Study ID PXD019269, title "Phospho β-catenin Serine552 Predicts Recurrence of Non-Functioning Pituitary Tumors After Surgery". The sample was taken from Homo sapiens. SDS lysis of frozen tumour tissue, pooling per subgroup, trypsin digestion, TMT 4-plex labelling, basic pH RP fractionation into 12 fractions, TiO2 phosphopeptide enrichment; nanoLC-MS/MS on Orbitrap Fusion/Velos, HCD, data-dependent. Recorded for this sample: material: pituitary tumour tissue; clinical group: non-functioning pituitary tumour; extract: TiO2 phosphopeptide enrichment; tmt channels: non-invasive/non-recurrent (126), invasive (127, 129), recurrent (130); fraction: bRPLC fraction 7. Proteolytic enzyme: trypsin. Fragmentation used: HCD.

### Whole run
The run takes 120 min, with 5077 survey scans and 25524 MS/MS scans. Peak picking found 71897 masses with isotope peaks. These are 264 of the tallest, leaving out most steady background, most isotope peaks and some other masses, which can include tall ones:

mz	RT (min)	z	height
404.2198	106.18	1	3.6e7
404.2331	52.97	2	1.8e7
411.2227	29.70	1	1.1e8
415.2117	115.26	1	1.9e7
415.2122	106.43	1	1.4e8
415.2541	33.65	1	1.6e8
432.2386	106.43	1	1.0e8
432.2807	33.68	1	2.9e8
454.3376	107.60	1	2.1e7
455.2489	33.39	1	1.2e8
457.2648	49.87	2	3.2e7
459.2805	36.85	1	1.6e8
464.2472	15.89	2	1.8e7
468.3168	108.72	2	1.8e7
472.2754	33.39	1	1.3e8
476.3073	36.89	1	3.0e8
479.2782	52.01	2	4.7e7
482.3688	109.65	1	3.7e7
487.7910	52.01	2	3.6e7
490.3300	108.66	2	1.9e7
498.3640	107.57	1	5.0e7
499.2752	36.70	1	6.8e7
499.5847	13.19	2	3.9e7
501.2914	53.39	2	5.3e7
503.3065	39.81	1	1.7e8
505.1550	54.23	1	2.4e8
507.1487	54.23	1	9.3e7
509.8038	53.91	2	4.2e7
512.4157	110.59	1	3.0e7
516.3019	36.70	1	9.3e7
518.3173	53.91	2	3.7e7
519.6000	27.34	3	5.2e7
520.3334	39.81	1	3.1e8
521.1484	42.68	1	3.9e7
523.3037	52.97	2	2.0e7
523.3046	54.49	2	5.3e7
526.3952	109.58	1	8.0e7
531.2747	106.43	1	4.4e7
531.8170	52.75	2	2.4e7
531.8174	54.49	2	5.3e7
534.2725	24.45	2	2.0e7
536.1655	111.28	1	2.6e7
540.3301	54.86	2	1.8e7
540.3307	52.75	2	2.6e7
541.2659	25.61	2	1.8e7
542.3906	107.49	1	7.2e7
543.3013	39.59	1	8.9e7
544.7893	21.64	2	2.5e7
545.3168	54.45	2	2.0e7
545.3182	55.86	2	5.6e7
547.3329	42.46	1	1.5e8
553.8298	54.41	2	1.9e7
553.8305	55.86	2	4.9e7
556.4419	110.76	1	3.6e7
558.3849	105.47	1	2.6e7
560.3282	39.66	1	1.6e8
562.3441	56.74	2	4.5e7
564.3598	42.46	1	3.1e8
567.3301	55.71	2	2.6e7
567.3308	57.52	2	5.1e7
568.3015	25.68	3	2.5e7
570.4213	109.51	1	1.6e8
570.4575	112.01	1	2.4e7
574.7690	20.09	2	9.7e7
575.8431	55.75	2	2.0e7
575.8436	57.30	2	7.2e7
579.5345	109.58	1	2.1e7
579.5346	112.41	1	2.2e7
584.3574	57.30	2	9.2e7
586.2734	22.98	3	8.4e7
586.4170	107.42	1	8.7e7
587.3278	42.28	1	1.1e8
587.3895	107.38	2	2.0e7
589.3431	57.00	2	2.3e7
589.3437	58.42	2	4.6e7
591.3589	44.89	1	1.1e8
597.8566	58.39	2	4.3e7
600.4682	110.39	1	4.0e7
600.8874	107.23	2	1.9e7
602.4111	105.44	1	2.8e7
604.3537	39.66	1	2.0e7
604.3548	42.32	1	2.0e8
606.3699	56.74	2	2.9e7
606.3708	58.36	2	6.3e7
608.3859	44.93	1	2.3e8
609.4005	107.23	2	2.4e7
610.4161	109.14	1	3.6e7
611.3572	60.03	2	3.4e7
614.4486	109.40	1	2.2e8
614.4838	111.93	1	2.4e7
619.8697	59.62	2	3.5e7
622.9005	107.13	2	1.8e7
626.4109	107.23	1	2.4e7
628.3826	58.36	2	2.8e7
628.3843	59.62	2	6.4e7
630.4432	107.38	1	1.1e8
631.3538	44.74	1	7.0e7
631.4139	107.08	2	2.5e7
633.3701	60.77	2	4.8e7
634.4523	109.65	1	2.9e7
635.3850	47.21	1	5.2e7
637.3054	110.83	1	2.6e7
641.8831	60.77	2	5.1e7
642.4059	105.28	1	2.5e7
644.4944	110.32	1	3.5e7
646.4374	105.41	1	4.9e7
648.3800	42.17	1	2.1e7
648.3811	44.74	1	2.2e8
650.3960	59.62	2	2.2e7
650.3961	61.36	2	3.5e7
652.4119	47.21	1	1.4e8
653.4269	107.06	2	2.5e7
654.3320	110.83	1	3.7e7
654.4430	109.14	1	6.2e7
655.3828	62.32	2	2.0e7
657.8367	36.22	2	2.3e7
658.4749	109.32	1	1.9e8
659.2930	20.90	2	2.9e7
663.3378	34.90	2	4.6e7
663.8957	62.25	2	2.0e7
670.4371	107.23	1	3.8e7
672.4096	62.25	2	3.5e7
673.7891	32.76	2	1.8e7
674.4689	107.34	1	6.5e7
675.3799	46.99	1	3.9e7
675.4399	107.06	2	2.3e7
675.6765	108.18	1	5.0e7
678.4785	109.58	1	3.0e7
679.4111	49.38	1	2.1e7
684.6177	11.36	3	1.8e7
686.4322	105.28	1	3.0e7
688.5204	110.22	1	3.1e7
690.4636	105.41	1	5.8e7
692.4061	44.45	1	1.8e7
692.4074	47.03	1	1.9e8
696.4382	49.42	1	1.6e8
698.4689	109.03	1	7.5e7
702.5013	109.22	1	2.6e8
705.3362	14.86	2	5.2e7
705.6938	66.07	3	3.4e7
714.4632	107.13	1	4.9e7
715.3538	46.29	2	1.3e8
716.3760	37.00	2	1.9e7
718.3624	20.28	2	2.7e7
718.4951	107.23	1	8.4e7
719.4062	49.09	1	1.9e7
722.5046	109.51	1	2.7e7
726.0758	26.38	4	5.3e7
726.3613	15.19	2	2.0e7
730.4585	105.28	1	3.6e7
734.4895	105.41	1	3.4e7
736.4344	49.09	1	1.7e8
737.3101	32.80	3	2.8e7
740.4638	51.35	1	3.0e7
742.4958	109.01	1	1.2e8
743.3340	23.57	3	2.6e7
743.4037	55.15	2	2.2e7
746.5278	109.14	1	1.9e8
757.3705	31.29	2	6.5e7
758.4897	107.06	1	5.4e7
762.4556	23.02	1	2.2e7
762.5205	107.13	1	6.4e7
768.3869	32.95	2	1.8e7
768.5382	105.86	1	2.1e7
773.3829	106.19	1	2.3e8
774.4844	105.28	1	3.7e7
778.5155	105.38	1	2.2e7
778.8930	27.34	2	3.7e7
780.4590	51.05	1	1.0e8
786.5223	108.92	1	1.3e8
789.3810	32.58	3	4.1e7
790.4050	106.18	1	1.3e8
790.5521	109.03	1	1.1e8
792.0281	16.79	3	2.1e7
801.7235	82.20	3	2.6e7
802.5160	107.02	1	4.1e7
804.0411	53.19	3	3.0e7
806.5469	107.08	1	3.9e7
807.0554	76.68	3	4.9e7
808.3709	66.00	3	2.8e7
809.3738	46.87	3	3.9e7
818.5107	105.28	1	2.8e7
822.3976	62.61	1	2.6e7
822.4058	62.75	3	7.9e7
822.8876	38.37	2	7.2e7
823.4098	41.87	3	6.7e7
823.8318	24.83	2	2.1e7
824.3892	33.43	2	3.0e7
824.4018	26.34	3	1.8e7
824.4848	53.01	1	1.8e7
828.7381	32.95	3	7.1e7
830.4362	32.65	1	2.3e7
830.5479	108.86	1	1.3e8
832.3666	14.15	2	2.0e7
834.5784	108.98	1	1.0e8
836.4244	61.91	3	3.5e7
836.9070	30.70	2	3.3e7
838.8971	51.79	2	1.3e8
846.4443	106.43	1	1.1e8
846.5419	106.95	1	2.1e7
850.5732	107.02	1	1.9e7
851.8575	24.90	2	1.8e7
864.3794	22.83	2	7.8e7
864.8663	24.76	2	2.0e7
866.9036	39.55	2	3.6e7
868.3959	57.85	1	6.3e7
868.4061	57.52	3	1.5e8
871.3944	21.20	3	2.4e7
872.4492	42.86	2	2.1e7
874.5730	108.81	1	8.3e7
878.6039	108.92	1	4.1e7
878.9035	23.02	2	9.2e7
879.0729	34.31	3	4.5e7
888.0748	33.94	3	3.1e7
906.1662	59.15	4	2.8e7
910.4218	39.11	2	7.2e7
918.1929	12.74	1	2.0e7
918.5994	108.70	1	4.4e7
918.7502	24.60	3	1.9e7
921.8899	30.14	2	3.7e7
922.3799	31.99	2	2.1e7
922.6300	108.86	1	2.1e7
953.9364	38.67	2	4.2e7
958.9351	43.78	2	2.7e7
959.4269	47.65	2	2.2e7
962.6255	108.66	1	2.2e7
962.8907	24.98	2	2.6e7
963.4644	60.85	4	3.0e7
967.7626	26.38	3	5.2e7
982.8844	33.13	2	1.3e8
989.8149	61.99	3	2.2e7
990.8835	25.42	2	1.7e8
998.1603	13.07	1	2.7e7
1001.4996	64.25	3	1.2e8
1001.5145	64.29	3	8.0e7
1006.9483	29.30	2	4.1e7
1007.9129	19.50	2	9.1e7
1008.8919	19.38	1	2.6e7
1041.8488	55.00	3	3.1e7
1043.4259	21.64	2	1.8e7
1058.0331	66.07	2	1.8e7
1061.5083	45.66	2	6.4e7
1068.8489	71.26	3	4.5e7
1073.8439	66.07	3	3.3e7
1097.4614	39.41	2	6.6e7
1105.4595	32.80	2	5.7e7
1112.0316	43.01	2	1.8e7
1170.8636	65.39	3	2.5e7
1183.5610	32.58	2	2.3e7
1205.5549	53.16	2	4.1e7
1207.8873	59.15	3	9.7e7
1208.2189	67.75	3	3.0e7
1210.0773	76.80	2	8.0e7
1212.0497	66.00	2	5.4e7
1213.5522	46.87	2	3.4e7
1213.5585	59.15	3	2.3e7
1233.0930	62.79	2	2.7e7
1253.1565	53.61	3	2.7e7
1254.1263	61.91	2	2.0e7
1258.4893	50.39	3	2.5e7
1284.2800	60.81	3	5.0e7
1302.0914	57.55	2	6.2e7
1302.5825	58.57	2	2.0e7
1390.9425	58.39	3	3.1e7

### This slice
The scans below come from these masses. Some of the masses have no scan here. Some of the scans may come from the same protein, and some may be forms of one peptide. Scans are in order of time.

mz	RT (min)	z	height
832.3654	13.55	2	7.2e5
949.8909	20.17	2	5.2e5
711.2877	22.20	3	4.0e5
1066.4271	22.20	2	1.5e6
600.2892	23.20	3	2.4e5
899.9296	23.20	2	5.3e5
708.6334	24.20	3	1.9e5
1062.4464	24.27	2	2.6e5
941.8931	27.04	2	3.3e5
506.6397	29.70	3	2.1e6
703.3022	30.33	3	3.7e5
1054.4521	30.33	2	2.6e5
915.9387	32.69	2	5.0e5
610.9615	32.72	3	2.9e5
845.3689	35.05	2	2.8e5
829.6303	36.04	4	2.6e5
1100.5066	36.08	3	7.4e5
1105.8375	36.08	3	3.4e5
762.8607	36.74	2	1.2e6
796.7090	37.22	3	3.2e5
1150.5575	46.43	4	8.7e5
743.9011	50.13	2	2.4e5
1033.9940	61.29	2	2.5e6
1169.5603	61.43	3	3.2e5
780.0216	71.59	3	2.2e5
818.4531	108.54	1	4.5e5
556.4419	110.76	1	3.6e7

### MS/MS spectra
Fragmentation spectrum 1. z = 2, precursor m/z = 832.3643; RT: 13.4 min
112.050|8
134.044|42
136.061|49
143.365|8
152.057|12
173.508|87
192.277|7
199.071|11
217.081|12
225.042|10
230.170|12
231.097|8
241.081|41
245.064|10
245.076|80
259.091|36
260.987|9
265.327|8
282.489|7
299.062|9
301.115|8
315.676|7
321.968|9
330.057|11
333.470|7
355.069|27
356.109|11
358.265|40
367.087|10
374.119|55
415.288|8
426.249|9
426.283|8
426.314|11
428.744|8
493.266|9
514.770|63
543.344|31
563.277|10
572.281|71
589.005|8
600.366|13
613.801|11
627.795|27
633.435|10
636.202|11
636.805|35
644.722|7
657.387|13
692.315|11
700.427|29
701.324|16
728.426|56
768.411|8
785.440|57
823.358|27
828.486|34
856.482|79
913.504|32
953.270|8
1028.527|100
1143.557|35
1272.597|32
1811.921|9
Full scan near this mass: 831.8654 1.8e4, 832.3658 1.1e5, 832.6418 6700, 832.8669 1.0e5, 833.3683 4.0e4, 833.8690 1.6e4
Proposed sequence: K(+229.16)GQGGAGAGDDEEED, 0.98
From: Small ribosomal subunit protein uS4 (RPS9, P46781)
Fragment annotation:
1028.527  b10
245.076  y2-H2O
856.482  b8
572.281  b11++
514.770  b10++
785.440  b7
728.426  b6
374.119  y3-H2O
134.044  y1
241.081  EE-H2O internal
259.091  EE internal
1143.557  b11
636.805  b12++
828.486  a8
1272.597  b12
913.504  b9
543.344  b3
700.427  a6
823.358  precursor-H2O++
627.795  b12-H2O++
701.324  b13++
657.387  b5
600.366  b4
230.170  intact tag
636.202  y5
692.315  b13-H2O++
563.277  b11-H2O++
428.744  b8++
415.288  b2
768.411  b7-NH3
301.115  GAGD internal
231.097  EE-CO internal

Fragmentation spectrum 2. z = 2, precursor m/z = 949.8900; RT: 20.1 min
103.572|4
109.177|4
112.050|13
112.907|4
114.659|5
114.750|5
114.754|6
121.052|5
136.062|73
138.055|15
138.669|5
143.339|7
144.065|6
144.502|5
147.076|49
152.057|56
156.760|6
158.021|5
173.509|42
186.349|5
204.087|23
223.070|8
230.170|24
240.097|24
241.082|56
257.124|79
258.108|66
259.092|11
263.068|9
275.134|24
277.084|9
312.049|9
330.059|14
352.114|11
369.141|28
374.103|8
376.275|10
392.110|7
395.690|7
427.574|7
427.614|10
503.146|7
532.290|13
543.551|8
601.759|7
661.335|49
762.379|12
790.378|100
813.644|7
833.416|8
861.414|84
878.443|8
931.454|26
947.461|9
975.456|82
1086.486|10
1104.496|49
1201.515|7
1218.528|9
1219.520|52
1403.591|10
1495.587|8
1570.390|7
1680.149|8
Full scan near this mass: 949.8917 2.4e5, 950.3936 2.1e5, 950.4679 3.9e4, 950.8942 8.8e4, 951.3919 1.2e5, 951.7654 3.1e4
Proposed sequence: (+229.16)-GSGTEEANEDM(+15.99)EEQQ, 0.99
From: Large neutral amino acids transporter small subunit 2 (SLC7A8, Q9UHI5)
Fragment annotation:
790.378  b6
861.414  b7
975.456  b8
257.124  y2-H2O
258.108  y2-NH3
241.082  EE-H2O internal
1219.520  b10
661.335  b5
1104.496  b9
147.076  y1
275.134  y2
230.170  intact tag
532.290  b4
762.379  a6
259.092  EE internal
1086.486  b9-H2O
263.068  DM(+15.99) internal
947.461  a8
277.084  M(+15.99)E internal
374.103  EDM(+15.99)-H2O internal
833.416  a7
1201.515  b10-H2O
392.110  EDM(+15.99) internal

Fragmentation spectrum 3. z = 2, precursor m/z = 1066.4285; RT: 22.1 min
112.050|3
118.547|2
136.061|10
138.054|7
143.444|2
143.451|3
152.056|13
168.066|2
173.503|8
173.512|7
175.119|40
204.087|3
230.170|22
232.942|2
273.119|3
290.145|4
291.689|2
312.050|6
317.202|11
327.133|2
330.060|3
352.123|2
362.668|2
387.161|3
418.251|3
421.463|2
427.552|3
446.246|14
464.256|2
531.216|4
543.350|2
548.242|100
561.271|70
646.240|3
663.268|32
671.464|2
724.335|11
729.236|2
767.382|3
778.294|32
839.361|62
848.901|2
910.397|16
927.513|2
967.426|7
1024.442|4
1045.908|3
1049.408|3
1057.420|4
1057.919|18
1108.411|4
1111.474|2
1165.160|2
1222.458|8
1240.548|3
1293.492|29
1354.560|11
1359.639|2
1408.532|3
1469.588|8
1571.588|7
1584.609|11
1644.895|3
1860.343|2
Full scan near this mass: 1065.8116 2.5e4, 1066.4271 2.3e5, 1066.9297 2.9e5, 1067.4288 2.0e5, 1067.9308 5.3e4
Proposed sequence: (+229.16)-SEDYDAGGSQDDDGSNDR, 0.99
From: BTB/POZ domain-containing protein 8 (BTBD8, Q5XKL5)
Fragment annotation:
548.242  y5
561.271  b3
839.361  b5
175.119  y1
663.268  y6
778.294  y7
1293.492  y13
230.170  intact tag
1057.919  precursor-NH3++
910.397  b6
446.246  b2
724.335  b4
1354.560  b11
317.202  b1
1584.609  b13
1222.458  y12
1469.588  b12
1571.588  y15
967.426  b7
1057.420  precursor-H2O++
531.216  y5-NH3
1024.442  b8
1108.411  y10
290.145  y2
1408.532  y14
273.119  y2-NH3
646.240  y6-NH3
387.161  y3-NH3
418.251  a2
1111.474  b9

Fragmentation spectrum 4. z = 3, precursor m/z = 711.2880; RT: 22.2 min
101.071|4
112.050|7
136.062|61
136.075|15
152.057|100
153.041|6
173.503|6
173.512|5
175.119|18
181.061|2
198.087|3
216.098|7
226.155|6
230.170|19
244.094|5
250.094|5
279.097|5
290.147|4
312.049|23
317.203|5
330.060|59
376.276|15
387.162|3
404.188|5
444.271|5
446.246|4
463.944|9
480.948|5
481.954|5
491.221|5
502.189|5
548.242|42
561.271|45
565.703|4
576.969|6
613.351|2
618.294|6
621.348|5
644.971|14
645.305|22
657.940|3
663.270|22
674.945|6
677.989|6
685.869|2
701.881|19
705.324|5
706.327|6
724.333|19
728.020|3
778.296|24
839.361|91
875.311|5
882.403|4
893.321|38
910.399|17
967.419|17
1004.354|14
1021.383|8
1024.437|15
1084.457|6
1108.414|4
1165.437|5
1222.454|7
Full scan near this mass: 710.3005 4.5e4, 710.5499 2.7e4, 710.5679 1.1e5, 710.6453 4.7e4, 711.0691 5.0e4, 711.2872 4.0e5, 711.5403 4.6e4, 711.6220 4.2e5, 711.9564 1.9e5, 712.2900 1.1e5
Same neutral mass as scan 3, at another charge and at about the same time. The peaks in common include that scan's b8, y1, y2, y5, y6, y7, y10 and y12.
Proposed sequence: (+229.16)-SEDYDAGGSQDDDGSNDR, 0.99
From: BTB/POZ domain-containing protein 8 (BTBD8, Q5XKL5)
Fragment annotation:
839.361  b5
561.271  b3
548.242  y5
893.321  y8
778.296  y7
663.270  y6
724.333  b4
230.170  intact tag
175.119  y1
967.419  b7
910.399  b6
136.075  immonium Y
1024.437  b8
1004.354  y9-NH3
1021.383  y9
216.098  SQ internal
1222.454  y12
706.327  b4-H2O
1165.437  y11
404.188  y3
244.094  QD internal
317.203  b1
279.097  DY internal
491.221  y4
502.189  y9-H2O++
875.311  y8-H2O
1108.414  y10
882.403  a6
101.071  immonium Q
446.246  b2
290.147  y2
387.162  y3-NH3
198.087  SQ-H2O internal

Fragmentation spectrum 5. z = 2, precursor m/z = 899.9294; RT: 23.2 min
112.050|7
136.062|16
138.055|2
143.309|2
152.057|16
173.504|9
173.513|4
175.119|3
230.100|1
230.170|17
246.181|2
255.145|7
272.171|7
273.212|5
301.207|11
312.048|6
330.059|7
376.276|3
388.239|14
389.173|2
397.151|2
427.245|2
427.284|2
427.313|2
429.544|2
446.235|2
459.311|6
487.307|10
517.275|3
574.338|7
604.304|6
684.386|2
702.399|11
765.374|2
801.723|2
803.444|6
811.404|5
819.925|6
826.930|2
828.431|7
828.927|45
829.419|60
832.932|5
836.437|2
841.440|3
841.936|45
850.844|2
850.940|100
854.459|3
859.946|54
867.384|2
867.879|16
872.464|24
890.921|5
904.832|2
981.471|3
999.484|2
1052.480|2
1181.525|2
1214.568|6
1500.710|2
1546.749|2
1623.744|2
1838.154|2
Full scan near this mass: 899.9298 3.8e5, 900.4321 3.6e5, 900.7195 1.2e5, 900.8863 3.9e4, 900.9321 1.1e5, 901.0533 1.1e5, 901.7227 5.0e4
Proposed sequence: (+229.16)-ASVSQTS(+79.97)PQSASSPR, 0.99
From: RB1-inducible coiled-coil protein 1 (RB1CC1, Q8TDY2)
Fragment annotation:
850.940  precursor-H3PO4++
829.419  y8
872.464  b7-H3PO4
230.170  intact tag
388.239  b2
301.207  b1
702.399  b5
487.307  b3
574.338  b4
272.171  y2
255.145  y2-NH3
803.444  b6
604.304  y6
459.311  a3
1214.568  y12-H3PO4
273.212  a1
890.921  precursor-H2O++
811.404  y8-H2O
517.275  y5
175.119  y1
446.235  y4
999.484  y10-H3PO4
684.386  b5-H2O

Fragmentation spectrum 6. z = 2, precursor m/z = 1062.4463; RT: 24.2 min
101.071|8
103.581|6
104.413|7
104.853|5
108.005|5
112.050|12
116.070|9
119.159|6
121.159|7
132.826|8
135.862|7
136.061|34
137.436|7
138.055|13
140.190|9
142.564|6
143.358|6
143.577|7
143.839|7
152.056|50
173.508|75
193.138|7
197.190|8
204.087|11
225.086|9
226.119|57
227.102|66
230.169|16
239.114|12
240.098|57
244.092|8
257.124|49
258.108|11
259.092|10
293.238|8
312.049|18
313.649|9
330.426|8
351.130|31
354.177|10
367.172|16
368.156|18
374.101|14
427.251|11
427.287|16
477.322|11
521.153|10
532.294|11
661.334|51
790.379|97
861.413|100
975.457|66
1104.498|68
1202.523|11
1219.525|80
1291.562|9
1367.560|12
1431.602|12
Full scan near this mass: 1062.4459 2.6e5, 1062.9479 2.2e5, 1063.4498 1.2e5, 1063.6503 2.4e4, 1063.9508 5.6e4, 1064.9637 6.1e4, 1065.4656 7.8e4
Relative to scan 2, the neutral mass is about 225.11 Da heavier. Recurring here: that scan's b4, b5, b6, b7, b8, b9 and b10.
Proposed sequence: (+229.16)-GSGTEEANEDM(+15.99)EEQQQP, 0.99
From: Large neutral amino acids transporter small subunit 2 (SLC7A8, Q9UHI5)
Fragment annotation:
861.413  b7
790.379  b6
1219.525  b10
1104.498  b9
227.102  y2-NH3
975.457  b8
240.098  EQ-H2O internal
226.119  y2-H2O
661.334  b5
257.124  QQ internal
230.169  intact tag
1431.602  b12-CH4SO
532.294  b4
258.108  EQ internal
354.177  y3-H2O
259.092  EE internal
521.153  EDM(+15.99)E internal
116.070  y1
244.092  NE internal
101.071  immonium Q

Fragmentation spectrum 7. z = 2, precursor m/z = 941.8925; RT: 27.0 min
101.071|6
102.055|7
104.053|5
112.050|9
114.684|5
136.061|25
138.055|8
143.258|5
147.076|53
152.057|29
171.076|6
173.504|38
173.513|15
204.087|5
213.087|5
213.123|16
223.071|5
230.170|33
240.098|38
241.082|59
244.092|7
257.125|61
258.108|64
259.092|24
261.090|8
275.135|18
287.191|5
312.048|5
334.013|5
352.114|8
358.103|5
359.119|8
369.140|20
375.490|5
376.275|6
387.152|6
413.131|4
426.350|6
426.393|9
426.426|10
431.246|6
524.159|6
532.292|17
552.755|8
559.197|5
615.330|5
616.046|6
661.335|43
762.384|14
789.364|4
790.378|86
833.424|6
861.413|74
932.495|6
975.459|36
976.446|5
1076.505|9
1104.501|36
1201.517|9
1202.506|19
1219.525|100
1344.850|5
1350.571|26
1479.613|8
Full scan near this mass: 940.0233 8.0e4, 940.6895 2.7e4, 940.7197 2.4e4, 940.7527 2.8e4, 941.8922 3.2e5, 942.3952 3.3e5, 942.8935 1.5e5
Against scan 2, this peptide measures about 15.99 Da lighter. Shared peaks include scan 2's b5, b6, b7, b8, b9, b10, y1 and y2.
Proposed sequence: (+229.16)-GSGTEEANEDMEEQQ, 0.99
From: Large neutral amino acids transporter small subunit 2 (SLC7A8, Q9UHI5)
Fragment annotation:
1219.525  b10
790.378  b6
861.413  b7
258.108  y2-NH3
257.125  y2-H2O
241.082  EE-H2O internal
147.076  y1
661.335  b5
975.459  b8
1104.501  b9
230.170  intact tag
1350.571  b11
259.092  EE internal
1202.506  b10-NH3
275.135  y2
532.292  b4
762.384  a6
1201.517  b10-H2O
1076.505  a9
261.090  ME internal
1479.613  b12
359.119  NED internal
244.092  NE internal
102.055  immonium E
833.424  a7
431.246  b3
387.152  y3-NH3
101.071  immonium Q
104.053  immonium M
287.191  b1

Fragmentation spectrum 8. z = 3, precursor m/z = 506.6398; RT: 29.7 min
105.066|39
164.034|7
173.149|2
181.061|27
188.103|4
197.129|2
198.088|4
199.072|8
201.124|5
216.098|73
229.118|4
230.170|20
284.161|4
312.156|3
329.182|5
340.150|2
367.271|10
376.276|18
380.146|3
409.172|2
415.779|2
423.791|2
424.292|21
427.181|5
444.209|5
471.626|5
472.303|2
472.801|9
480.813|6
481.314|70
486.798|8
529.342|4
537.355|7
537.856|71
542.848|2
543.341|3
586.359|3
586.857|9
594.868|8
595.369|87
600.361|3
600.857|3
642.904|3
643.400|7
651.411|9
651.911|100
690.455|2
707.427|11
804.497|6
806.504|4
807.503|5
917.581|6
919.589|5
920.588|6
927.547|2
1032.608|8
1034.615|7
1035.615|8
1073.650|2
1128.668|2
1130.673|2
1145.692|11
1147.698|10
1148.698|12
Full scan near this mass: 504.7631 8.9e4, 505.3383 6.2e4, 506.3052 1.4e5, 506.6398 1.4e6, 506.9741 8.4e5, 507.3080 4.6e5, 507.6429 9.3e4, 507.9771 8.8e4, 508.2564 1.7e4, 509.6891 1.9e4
Proposed sequence: SQLDINNK(+229.16)K(+229.16), 0.99
From: Dynamin-1-like protein (DNM1L, O00429)
Fragment annotation:
651.911  y7++
595.369  y6++
216.098  b2
537.856  y5++
481.314  y4++
424.292  y3++
230.170  intact tag
376.276  y1
707.427  y8-NH3++
367.271  y2++
472.801  y4-NH3++
586.857  y6-NH3++
199.072  b2-NH3
643.400  y7-NH3++
201.124  LD-CO internal
329.182  b3
427.181  b4-NH3
444.209  b4
188.103  a2
529.342  y5-NH3++
198.088  b2-H2O
229.118  LD internal
586.359  y6-H2O++
642.904  y7-H2O++
312.156  b3-NH3
415.779  y3-NH3++

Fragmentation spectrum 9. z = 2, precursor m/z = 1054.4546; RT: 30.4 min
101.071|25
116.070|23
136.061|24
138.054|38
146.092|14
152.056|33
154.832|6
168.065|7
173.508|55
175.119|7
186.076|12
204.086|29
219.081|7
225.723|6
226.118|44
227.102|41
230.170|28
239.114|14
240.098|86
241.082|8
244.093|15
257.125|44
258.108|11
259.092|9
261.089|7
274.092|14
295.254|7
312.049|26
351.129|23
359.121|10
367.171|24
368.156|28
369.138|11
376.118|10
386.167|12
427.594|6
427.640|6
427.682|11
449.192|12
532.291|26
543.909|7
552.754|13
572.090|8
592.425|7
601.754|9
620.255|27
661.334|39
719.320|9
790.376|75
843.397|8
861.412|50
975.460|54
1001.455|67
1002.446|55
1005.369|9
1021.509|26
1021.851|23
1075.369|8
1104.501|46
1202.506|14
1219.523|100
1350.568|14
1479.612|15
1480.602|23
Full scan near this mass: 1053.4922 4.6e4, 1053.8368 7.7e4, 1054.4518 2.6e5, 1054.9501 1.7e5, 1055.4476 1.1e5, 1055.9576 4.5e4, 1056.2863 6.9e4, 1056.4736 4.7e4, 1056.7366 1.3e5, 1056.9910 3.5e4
Compared with scan 6, the neutral mass is about 15.98 Da lighter. The peaks in common include that scan's b4, b5, b6, b7, b8, b9, b10 and y1.
Proposed sequence: (+229.16)-GSGTEEANEDMEEQQQP, 0.90
From: Large neutral amino acids transporter small subunit 2 (SLC7A8, Q9UHI5)
Fragment annotation:
1219.523  b10
790.376  b6
975.460  b8
861.412  b7
1104.501  b9
226.118  y2-H2O
227.102  y2-NH3
661.334  b5
230.170  intact tag
368.156  EQQ-H2O internal
532.291  b4
101.071  immonium Q
116.070  y1
1479.612  b12
1350.568  b11
1202.506  b10-NH3
386.167  EQQ internal
376.118  EDM internal
359.121  NED internal
843.397  b7-H2O

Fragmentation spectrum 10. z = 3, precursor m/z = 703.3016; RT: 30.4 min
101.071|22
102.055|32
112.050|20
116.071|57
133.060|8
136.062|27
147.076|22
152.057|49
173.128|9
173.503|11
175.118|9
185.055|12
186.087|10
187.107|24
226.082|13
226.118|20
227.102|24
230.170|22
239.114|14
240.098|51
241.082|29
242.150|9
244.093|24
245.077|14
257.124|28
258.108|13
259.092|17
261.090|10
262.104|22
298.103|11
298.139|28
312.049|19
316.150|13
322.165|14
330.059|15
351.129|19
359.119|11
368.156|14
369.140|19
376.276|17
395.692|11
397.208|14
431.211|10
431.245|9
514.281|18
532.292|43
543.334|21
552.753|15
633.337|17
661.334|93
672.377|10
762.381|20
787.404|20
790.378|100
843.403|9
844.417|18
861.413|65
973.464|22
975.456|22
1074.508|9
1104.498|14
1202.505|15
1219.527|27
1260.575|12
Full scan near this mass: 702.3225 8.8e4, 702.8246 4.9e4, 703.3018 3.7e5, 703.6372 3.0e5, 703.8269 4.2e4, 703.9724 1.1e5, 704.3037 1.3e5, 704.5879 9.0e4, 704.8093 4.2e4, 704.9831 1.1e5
The same neutral mass as scan 9, at another charge and at about the same time. Shared peaks include that scan's b4, b5, b6, b7, b8, b9, b10 and y1.
Proposed sequence: (+229.16)-GSGTEEANEDMEEQQQP, 0.99
From: Large neutral amino acids transporter small subunit 2 (SLC7A8, Q9UHI5)
Fragment annotation:
790.378  b6
661.334  b5
861.413  b7
116.071  y1
532.292  b4
102.055  immonium E
1219.527  b10
227.102  y2-NH3
975.456  b8
230.170  intact tag
101.071  immonium Q
226.118  y2-H2O
762.381  a6
514.281  b4-H2O
633.337  a5
1202.505  b10-NH3
1104.498  b9
359.119  NED internal
843.403  b7-H2O
431.245  b3

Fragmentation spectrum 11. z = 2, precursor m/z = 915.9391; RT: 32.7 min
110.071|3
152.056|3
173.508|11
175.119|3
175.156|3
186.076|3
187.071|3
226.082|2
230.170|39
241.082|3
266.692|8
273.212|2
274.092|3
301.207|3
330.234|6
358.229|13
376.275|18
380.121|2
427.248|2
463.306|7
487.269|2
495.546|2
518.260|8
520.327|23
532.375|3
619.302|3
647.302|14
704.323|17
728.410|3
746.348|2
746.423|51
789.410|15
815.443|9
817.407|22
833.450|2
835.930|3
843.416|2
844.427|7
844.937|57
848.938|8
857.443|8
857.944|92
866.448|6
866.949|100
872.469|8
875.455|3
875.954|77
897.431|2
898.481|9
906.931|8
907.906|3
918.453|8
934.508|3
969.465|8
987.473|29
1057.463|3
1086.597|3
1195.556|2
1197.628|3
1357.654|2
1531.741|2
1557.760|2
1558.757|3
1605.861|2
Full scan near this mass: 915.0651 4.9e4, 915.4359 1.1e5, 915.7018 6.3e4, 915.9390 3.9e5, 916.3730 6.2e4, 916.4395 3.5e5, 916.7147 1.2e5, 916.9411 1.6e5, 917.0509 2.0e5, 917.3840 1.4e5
Proposed sequence: (+229.16)-QC(+57.02)EGITS(+79.97)PEGSK(+229.16), 0.98
From: Protein phosphatase methylesterase 1 (PPME1, Q9Y570)
Fragment annotation:
866.949  precursor-H3PO4++
746.423  y5
230.170  intact tag
987.473  b7-H3PO4
520.327  y3
817.407  b5
376.275  y1
704.323  b4
789.410  a5
647.302  b3
358.229  b1
815.443  y6-H3PO4
918.453  b6
518.260  b2
906.931  precursor-H2O++
463.306  y2
330.234  a1
728.410  y5-H2O
619.302  a3
187.071  EG internal
1086.597  y9-H3PO4

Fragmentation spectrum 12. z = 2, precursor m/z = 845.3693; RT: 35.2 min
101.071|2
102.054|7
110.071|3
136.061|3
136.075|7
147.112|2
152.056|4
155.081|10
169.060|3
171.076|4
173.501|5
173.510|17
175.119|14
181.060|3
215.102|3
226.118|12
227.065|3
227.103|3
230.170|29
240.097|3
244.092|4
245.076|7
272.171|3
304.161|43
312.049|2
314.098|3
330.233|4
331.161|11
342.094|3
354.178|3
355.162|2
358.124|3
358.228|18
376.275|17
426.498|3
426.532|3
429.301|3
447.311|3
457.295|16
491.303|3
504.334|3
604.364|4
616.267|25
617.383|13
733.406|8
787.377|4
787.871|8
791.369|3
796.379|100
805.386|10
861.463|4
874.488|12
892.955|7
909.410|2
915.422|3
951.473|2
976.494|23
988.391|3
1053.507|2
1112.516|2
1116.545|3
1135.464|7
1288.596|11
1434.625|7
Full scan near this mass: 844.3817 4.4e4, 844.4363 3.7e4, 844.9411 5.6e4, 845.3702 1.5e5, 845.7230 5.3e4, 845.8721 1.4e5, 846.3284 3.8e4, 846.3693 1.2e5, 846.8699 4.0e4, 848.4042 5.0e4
Proposed sequence: (+229.16)-QVFEQDAS(+79.97)GDER, 0.99
From: Dedicator of cytokinesis protein 6 (DOCK6, Q96HP0)
Fragment annotation:
796.379  precursor-H3PO4++
304.161  y2
230.170  intact tag
616.267  y6-H3PO4
976.494  b6
358.228  b1
457.295  b2
175.119  y1
1288.596  b10-H3PO4
733.406  b4
102.054  immonium E
245.076  DE internal
1135.464  y10-H3PO4
861.463  b5
604.364  b3
244.092  QD internal
330.233  a1
227.065  DE-H2O internal
429.301  a2
1116.545  b8-H3PO4
988.391  y9-H3PO4
101.071  immonium Q

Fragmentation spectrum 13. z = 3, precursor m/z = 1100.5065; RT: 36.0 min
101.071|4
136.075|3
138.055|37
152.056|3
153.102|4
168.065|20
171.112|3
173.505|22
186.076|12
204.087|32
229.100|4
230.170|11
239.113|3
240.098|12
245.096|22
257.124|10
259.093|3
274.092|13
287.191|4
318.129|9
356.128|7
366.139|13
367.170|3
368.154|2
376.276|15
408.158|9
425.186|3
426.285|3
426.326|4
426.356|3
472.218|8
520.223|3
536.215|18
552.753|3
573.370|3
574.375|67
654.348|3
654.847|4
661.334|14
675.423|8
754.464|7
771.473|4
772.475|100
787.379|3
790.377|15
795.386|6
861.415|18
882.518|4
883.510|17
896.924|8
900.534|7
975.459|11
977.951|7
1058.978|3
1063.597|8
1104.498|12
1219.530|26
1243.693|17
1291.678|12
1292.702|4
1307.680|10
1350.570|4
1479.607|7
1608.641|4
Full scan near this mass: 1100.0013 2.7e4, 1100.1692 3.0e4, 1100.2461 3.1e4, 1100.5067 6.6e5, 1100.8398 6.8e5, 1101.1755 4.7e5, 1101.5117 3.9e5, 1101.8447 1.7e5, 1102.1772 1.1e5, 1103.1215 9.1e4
Against scan 6, this peptide measures about 1175.62 Da heavier. The peaks in common include that scan's b5, b6, b7, b8, b9 and b10.
Proposed sequence: (+229.16)-GSGTEEANEDMEEQQQPM(+15.99)YQPTPTK(+229.16), 0.99
From: Large neutral amino acids transporter small subunit 2 (SLC7A8, Q9UHI5)
Fragment annotation:
772.475  y5
574.375  y3
1219.530  b10
245.096  PM(+15.99) internal
861.415  b7
536.215  QPM(+15.99)Y internal
883.510  y6-NH3
1243.693  y9-CH4SO
790.377  b6
376.276  y1
661.334  b5
1104.498  b9
230.170  intact tag
975.459  b8
257.124  QQ internal
1307.680  y9
408.158  PM(+15.99)Y internal
1063.597  y7
675.423  y4
754.464  y5-H2O
1479.607  b12
900.534  y6
1608.641  b13
101.071  immonium Q
1350.570  b11
654.847  y9++ iso1
287.191  b1
882.518  y6-H2O
259.093  EE internal
654.348  y9++
136.075  immonium Y

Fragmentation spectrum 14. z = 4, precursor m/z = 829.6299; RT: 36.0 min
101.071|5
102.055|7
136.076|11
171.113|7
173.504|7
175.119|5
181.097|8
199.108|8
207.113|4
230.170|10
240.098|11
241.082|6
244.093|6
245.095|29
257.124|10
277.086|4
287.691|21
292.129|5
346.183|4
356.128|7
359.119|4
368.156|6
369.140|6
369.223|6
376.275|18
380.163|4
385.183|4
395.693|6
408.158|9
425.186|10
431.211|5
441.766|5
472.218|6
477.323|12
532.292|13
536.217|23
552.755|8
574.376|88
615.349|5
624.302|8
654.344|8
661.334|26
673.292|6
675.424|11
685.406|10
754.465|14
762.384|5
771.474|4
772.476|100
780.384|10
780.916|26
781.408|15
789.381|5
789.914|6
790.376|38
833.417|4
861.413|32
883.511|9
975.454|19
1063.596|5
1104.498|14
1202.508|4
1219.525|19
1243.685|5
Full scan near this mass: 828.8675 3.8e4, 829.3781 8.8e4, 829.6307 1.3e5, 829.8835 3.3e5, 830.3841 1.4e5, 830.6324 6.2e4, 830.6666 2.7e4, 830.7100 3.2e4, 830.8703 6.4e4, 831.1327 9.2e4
Relative to scan 13, the neutral mass is about 15.99 Da heavier. The peaks in common include scan 13's b9, b10, y1, y3, y4, y5, y7 and y9++.
Proposed sequence: (+229.16)-GSGTEEANEDM(+15.99)EEQQQPM(+15.99)YQPTPTK(+229.16), 0.99
From: Large neutral amino acids transporter small subunit 2 (SLC7A8, Q9UHI5)
Fragment annotation:
772.476  y5
574.376  y3
790.376  b6
861.413  b7
245.095  PM(+15.99) internal
661.334  b5
536.217  QPM(+15.99)Y internal
287.691  y3++
975.454  b8
1219.525  b10
376.275  y1
1104.498  b9
754.465  y5-H2O
532.292  b4
477.323  y2
136.076  immonium Y
675.424  y4
230.170  intact tag
257.124  QQ internal
408.158  PM(+15.99)Y internal
883.511  y6-NH3
181.097  PT-H2O internal
199.108  PT internal
654.344  y9++
171.113  PT-CO internal
102.055  immonium E
244.093  NE internal
292.129  YQ internal
1063.596  y7
1243.685  y9-CH4SO
101.071  immonium Q
441.766  y6-H2O++
762.384  a6
359.119  NED internal
1202.508  b10-NH3
277.086  M(+15.99)E internal
385.183  QQQ internal
833.417  a7

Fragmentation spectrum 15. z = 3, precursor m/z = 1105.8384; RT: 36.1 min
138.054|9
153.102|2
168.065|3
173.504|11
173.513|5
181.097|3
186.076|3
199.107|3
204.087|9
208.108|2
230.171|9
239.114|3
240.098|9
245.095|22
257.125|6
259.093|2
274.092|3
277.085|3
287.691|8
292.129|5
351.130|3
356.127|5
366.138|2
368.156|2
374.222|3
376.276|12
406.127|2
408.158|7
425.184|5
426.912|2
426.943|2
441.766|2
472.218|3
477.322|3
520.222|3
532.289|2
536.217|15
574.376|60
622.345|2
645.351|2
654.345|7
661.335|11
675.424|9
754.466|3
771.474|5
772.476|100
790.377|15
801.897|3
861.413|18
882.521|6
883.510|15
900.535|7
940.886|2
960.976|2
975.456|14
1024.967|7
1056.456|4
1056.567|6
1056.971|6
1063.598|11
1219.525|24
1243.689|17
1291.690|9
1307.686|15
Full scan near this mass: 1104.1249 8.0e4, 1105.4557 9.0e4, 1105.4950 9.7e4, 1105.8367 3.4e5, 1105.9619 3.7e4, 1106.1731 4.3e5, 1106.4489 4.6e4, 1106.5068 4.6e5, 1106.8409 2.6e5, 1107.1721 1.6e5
Same neutral mass as scan 14, at another charge and at about the same time. The peaks in common include that scan's y1, y2, y3, y3++, y4, y5, y7 and y9++.
Proposed sequence: (+229.16)-GSGTEEANEDM(+15.99)EEQQQPM(+15.99)YQPTPTK(+229.16), 0.99
From: Large neutral amino acids transporter small subunit 2 (SLC7A8, Q9UHI5)
Fragment annotation:
772.476  y5
574.376  y3
1219.525  b10
245.095  PM(+15.99) internal
861.413  b7
1243.689  y9-CH4SO
883.510  y6-NH3
536.217  QPM(+15.99)Y internal
790.377  b6
1307.686  y9
975.456  b8
376.276  y1
1063.598  y7
661.335  b5
675.424  y4
230.171  intact tag
287.691  y3++
900.535  y6
654.345  y9++
408.158  PM(+15.99)Y internal
257.125  QQ internal
882.521  y6-H2O
292.129  YQ internal
181.097  PT-H2O internal
754.466  y5-H2O
374.222  b2
199.107  PT internal
477.322  y2
277.085  M(+15.99)E internal
441.766  y6-H2O++
406.127  M(+15.99)EE internal
259.093  EE internal
622.345  y9-CH4SO++
532.289  b4

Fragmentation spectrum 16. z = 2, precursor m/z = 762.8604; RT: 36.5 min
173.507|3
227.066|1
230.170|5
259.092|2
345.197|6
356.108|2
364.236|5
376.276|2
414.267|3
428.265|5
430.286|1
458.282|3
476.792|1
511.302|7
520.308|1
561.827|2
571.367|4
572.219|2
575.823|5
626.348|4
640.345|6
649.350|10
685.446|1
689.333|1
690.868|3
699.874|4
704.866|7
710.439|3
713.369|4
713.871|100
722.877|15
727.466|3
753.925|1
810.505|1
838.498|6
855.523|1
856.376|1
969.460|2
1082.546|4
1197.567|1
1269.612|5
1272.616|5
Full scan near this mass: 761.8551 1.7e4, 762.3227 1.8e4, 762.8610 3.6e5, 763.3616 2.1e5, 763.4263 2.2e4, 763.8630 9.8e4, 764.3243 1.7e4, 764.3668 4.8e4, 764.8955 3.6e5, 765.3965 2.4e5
Proposed sequence: (+229.16)-DIIRQPS(+79.97)EEE, 0.99
From: Astrocytic phosphoprotein PEA-15 (PEA15, Q15121)
Fragment annotation:
713.871  precursor-H3PO4++
511.302  b7-H3PO4++
640.345  b9-H3PO4++
345.197  b1
838.498  b5-NH3
575.823  b8-H3PO4++
428.265  b5++
230.170  intact tag
1082.546  y9-H3PO4
571.367  b3
710.439  b4-NH3
458.282  b2
727.466  b4
572.219  y5-H3PO4
969.460  y8-H3PO4
259.092  y2-H2O
476.792  b6++
430.286  a2
856.376  y7-H3PO4
855.523  b5
689.333  b9++

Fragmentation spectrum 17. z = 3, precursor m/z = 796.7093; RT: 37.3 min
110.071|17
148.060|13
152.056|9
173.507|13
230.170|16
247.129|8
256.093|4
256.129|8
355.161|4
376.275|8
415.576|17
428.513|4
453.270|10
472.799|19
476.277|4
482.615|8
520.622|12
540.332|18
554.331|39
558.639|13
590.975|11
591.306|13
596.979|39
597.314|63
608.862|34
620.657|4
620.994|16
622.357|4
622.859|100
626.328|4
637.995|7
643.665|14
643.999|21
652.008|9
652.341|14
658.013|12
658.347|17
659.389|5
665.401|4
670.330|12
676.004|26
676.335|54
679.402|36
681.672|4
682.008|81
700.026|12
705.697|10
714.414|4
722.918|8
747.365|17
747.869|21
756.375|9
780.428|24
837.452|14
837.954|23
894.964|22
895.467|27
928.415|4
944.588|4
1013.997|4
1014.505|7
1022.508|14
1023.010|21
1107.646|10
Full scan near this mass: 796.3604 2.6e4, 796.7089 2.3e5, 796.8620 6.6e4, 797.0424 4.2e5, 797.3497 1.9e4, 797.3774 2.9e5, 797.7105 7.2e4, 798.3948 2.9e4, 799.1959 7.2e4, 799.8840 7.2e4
Proposed sequence: (+229.16)-VK(+229.16)GSNYHLSDNDAS(+79.97)DVE, 0.99
From: Proton myo-inositol cotransporter (SLC2A13, Q96QE2)
Fragment annotation:
622.859  b7++
554.331  b6++
679.402  b8++
895.467  b12++ iso1
780.428  b10++
837.954  b11++ iso1
894.964  b12++
1023.010  b15-H3PO4++ iso1
472.799  b5++
110.071  immonium H
230.170  intact tag
1022.508  b15-H3PO4++
837.452  b11++
148.060  y1
1107.646  b6
247.129  y2
722.918  b9++
944.588  b5

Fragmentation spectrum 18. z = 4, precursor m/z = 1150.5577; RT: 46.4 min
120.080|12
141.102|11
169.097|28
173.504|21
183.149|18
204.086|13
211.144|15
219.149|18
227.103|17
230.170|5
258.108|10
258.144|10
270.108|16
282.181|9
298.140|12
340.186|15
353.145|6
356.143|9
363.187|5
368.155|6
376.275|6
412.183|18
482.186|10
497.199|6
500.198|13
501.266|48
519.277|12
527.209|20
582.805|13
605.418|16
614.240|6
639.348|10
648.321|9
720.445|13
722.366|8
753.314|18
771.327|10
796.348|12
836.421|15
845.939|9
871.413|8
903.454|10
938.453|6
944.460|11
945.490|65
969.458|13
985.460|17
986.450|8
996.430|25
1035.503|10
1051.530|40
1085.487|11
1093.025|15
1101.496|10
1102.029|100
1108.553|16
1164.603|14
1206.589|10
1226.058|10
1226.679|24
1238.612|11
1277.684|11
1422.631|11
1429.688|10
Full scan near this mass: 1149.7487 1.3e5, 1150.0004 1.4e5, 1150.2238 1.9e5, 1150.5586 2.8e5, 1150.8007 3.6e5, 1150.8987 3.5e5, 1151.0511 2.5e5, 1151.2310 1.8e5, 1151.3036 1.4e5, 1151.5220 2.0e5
Proposed sequence: (+229.16)-YLVNDAC(+57.02)VLAGRPLVSASALRFEGQITVYHY(+79.97)DGGPC(+57.02)YR picked at isotope +2, 0.20; else (+229.16)-YLVNDAC(+57.02)VLAGRPLVSASALRFEGQITVY(+79.97)HYDGGPC(+57.02)YR picked at isotope +2, 0.20; else (+229.16)-YLVNDAC(+57.02)VLAGRPLVSASALRFEGQITVYHYDGGPC(+57.02)Y(+79.97)R picked at isotope +2, 0.15
These differ only in where the modification sits.
From: Adenylyltransferase and sulfurtransferase MOCS3 (MOCS3, O95396), if the peptide is right
Fragment annotation, assuming the first:
1164.603  b8
298.140  y4++
120.080  immonium F
1277.684  b9
230.170  intact tag

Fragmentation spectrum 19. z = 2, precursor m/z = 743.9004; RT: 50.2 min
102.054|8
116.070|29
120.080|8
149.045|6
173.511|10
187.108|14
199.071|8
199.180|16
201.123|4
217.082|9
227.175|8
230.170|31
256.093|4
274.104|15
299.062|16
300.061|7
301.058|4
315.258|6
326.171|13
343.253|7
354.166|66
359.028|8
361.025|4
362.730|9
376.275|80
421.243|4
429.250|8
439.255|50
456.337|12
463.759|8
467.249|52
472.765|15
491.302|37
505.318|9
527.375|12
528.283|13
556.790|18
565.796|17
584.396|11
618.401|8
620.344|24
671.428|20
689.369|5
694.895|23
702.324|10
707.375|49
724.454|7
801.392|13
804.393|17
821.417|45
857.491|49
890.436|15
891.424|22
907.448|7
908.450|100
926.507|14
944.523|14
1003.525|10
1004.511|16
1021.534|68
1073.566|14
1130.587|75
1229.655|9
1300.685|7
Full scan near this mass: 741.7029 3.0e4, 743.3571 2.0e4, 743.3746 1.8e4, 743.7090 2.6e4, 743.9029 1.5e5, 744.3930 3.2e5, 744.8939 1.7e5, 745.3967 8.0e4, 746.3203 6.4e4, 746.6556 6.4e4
Proposed sequence: (+229.16)-ILAGSADSEGVAAP, 0.99
From: ProSAAS (PCSK1N, Q9UHG2)
Fragment annotation:
1130.587  b10
857.491  b7
230.170  intact tag
116.070  y1
671.428  b5
274.104  SAD internal
926.507  b8-H2O
187.108  y2
1073.566  b9
944.523  b8
456.337  b2
527.375  b3
584.396  b4
1229.655  b11
102.054  immonium E
724.454  b6-H2O
343.253  b1
1300.685  b12
315.258  a1
256.093  SAD-H2O internal

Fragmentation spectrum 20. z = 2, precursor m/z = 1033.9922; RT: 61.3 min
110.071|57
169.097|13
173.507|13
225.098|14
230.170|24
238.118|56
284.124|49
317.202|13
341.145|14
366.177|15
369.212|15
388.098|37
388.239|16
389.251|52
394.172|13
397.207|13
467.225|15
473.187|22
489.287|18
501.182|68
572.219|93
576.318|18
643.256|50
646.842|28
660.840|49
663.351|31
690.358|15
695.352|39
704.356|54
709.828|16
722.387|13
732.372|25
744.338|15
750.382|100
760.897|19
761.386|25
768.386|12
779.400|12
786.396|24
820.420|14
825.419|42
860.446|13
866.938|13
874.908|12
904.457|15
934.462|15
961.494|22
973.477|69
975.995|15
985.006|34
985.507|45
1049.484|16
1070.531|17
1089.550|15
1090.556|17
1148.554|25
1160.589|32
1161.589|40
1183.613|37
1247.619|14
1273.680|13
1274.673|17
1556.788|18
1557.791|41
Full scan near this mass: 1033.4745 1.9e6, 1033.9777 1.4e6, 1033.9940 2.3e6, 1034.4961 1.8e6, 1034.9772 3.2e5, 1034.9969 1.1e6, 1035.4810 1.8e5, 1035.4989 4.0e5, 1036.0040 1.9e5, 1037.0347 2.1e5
Proposed sequence: (+229.16)-SATSSSPGS(+79.97)PLHSLETSL, 0.50; else (+229.16)-SATSSSPGS(+79.97)PIHSLETSL, 0.50
The I/L forms fit the peaks equally well.
From: Plasma membrane calcium-transporting ATPase 1 (ATP2B1, P20020) (or a close relative)
Fragment annotation, assuming the first:
750.382  b6
973.477  b9-H3PO4
110.071  immonium H
704.356  b13-H3PO4++
660.840  b12-H3PO4++
985.507  precursor-H3PO4++ iso1
825.419  b15-H3PO4++
1183.613  b11-H3PO4
985.006  precursor-H3PO4++
663.351  b5
732.372  b6-H2O
786.396  y7
230.170  intact tag
760.897  b14-H3PO4++
489.287  b3
576.318  b4
1070.531  b10-H3PO4
388.239  b2
709.828  b12++
467.225  HSLE internal
744.338  b13-H2O++
904.457  b8
722.387  a6
317.202  b1
768.386  y7-H2O

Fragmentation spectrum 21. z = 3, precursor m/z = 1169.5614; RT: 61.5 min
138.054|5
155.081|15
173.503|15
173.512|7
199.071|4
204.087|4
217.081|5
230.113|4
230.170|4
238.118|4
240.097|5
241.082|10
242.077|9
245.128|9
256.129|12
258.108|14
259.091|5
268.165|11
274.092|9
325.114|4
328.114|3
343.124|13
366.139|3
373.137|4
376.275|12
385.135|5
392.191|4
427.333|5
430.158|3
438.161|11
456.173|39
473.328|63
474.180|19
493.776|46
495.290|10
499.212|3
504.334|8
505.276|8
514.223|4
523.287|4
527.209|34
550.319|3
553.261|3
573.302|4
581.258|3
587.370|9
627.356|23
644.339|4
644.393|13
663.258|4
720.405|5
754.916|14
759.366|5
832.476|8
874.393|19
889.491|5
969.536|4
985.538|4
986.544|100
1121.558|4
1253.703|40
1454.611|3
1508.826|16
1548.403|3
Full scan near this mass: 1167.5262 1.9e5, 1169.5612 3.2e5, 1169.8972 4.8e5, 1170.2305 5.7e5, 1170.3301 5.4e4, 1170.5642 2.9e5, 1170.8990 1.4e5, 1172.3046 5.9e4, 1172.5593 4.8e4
Proposed sequence: (+42.01)-AGSDTAPFLSQADDPDDGPVPGTPGLPGSTGNPK(+229.16), 0.90
From: Protein spinster homolog 1 (SPNS1, Q9H2V7)
Fragment annotation:
986.544  y8
473.328  y2
493.776  y8++
1253.703  y11
456.173  b5-H2O
527.209  b6-H2O
627.356  y11++
474.180  b5
1508.826  y14
155.081  GP internal
754.916  y14++
258.108  b3
644.393  y4
256.129  PGT internal
376.275  y1
268.165  PGL internal
245.128  PF internal
587.370  y3
832.476  y6
385.135  PDDG internal
889.491  y7
240.097  b3-H2O
217.081  DT internal
373.137  b4
523.287  PGTPGL internal
230.113  a3
238.118  PGT-H2O internal
644.339  PFLSQA internal
230.170  intact tag
514.223  PGSTGN internal
199.071  DT-H2O internal
573.302  PFLSQ internal
550.319  y9++
581.258  PDDGPV internal
328.114  DDP internal
430.158  QADD internal

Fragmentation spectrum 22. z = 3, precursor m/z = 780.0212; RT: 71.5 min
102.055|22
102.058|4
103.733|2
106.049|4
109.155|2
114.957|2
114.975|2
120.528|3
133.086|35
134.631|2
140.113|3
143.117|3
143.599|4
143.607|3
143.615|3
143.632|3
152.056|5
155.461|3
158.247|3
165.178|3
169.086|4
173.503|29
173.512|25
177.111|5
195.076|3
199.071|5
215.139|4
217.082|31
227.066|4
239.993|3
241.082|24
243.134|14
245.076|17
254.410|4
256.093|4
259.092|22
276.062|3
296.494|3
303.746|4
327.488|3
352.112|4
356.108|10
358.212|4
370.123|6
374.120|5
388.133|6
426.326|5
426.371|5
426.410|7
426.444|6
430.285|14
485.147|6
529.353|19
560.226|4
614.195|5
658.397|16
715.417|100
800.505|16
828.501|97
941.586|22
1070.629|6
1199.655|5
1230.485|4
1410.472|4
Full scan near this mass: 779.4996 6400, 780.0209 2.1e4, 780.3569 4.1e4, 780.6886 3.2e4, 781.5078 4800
Proposed sequence: (+229.16)-SIVEGIIEEEEEDEEGSES, 0.99
From: Protein phosphatase methylesterase 1 (PPME1, Q9Y570)
Fragment annotation:
715.417  b5
828.501  b6
217.082  y2-H2O
241.082  EE-H2O internal
941.586  b7
102.055  immonium E
259.092  EE internal
529.353  b3
245.076  ED internal
800.505  a6
658.397  b4
430.285  b2
243.134  IE internal
356.108  EED-H2O internal
1070.629  b8
388.133  EEE internal
370.123  EEE-H2O internal
374.120  EED internal
215.139  IE-CO internal
106.049  y1
227.066  ED-H2O internal

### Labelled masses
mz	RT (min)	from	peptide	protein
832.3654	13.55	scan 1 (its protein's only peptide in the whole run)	K(+229.16)GQGGAGAGDDEEED	RPS9 (rests on one peptide)
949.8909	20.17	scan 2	(+229.16)-GSGTEEANEDM(+15.99)EEQQ	SLC7A8
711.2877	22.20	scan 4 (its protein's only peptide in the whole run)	(+229.16)-SEDYDAGGSQDDDGSNDR	BTBD8 (rests on one peptide)
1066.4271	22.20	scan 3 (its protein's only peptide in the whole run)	(+229.16)-SEDYDAGGSQDDDGSNDR	BTBD8 (rests on one peptide)
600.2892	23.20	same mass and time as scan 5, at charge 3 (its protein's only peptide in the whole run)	(+229.16)-ASVSQTS(+79.97)PQSASSPR	RB1CC1 (rests on one peptide)
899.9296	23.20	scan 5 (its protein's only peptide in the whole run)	(+229.16)-ASVSQTS(+79.97)PQSASSPR	RB1CC1 (rests on one peptide)
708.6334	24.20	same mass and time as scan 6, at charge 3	(+229.16)-GSGTEEANEDM(+15.99)EEQQQP	SLC7A8
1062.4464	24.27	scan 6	(+229.16)-GSGTEEANEDM(+15.99)EEQQQP	SLC7A8
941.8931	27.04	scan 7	(+229.16)-GSGTEEANEDMEEQQ	SLC7A8
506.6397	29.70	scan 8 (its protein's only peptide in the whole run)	SQLDINNK(+229.16)K(+229.16)	DNM1L (rests on one peptide)
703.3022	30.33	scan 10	(+229.16)-GSGTEEANEDMEEQQQP	SLC7A8
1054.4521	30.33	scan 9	(+229.16)-GSGTEEANEDMEEQQQP	SLC7A8
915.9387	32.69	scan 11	(+229.16)-QC(+57.02)EGITS(+79.97)PEGSK(+229.16)	PPME1
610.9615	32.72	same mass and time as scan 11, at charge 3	(+229.16)-QC(+57.02)EGITS(+79.97)PEGSK(+229.16)	PPME1
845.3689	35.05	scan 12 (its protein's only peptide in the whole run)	(+229.16)-QVFEQDAS(+79.97)GDER	DOCK6 (rests on one peptide)
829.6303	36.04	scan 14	(+229.16)-GSGTEEANEDM(+15.99)EEQQQPM(+15.99)YQPTPTK(+229.16)	SLC7A8
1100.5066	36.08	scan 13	(+229.16)-GSGTEEANEDMEEQQQPM(+15.99)YQPTPTK(+229.16)	SLC7A8
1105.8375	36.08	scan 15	(+229.16)-GSGTEEANEDM(+15.99)EEQQQPM(+15.99)YQPTPTK(+229.16)	SLC7A8
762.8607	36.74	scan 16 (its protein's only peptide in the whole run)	(+229.16)-DIIRQPS(+79.97)EEE	PEA15 (rests on one peptide)
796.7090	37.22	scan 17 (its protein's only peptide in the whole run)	(+229.16)-VK(+229.16)GSNYHLSDNDAS(+79.97)DVE	SLC2A13 (rests on one peptide)
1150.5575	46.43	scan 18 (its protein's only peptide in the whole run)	(+229.16)-YLVNDAC(+57.02)VLAGRPLVSASALRFEGQITVYHY(+79.97)DGGPC(+57.02)YR picked at isotope +2 (only a guess)	MOCS3, if the peptide is right (rests on one peptide)
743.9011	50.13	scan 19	(+229.16)-ILAGSADSEGVAAP	PCSK1N
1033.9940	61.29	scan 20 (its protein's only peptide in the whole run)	(+229.16)-SATSSSPGS(+79.97)PLHSLETSL (I or L uncertain)	ATP2B1 (or a close relative) (rests on one peptide)
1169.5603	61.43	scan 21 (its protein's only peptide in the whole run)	(+42.01)-AGSDTAPFLSQADDPDDGPVPGTPGLPGSTGNPK(+229.16)	SPNS1 (rests on one peptide)
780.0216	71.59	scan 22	(+229.16)-SIVEGIIEEEEEDEEGSES	PPME1
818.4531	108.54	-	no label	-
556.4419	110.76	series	probably an ethoxylated polymer, one of a series with steps of C2H4O	-

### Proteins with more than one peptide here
- Scans 2, 6, 7, 9, 10, 13, 14 and 15: 3 peptides of Large neutral amino acids transporter small subunit 2 (SLC7A8, Q9UHI5). These scans cover residues 501-525 of its 535 residues.
- Scans 11 and 22: 2 peptides of Protein phosphatase methylesterase 1 (PPME1, Q9Y570). These scans cover residues 237-267 of its 386 residues.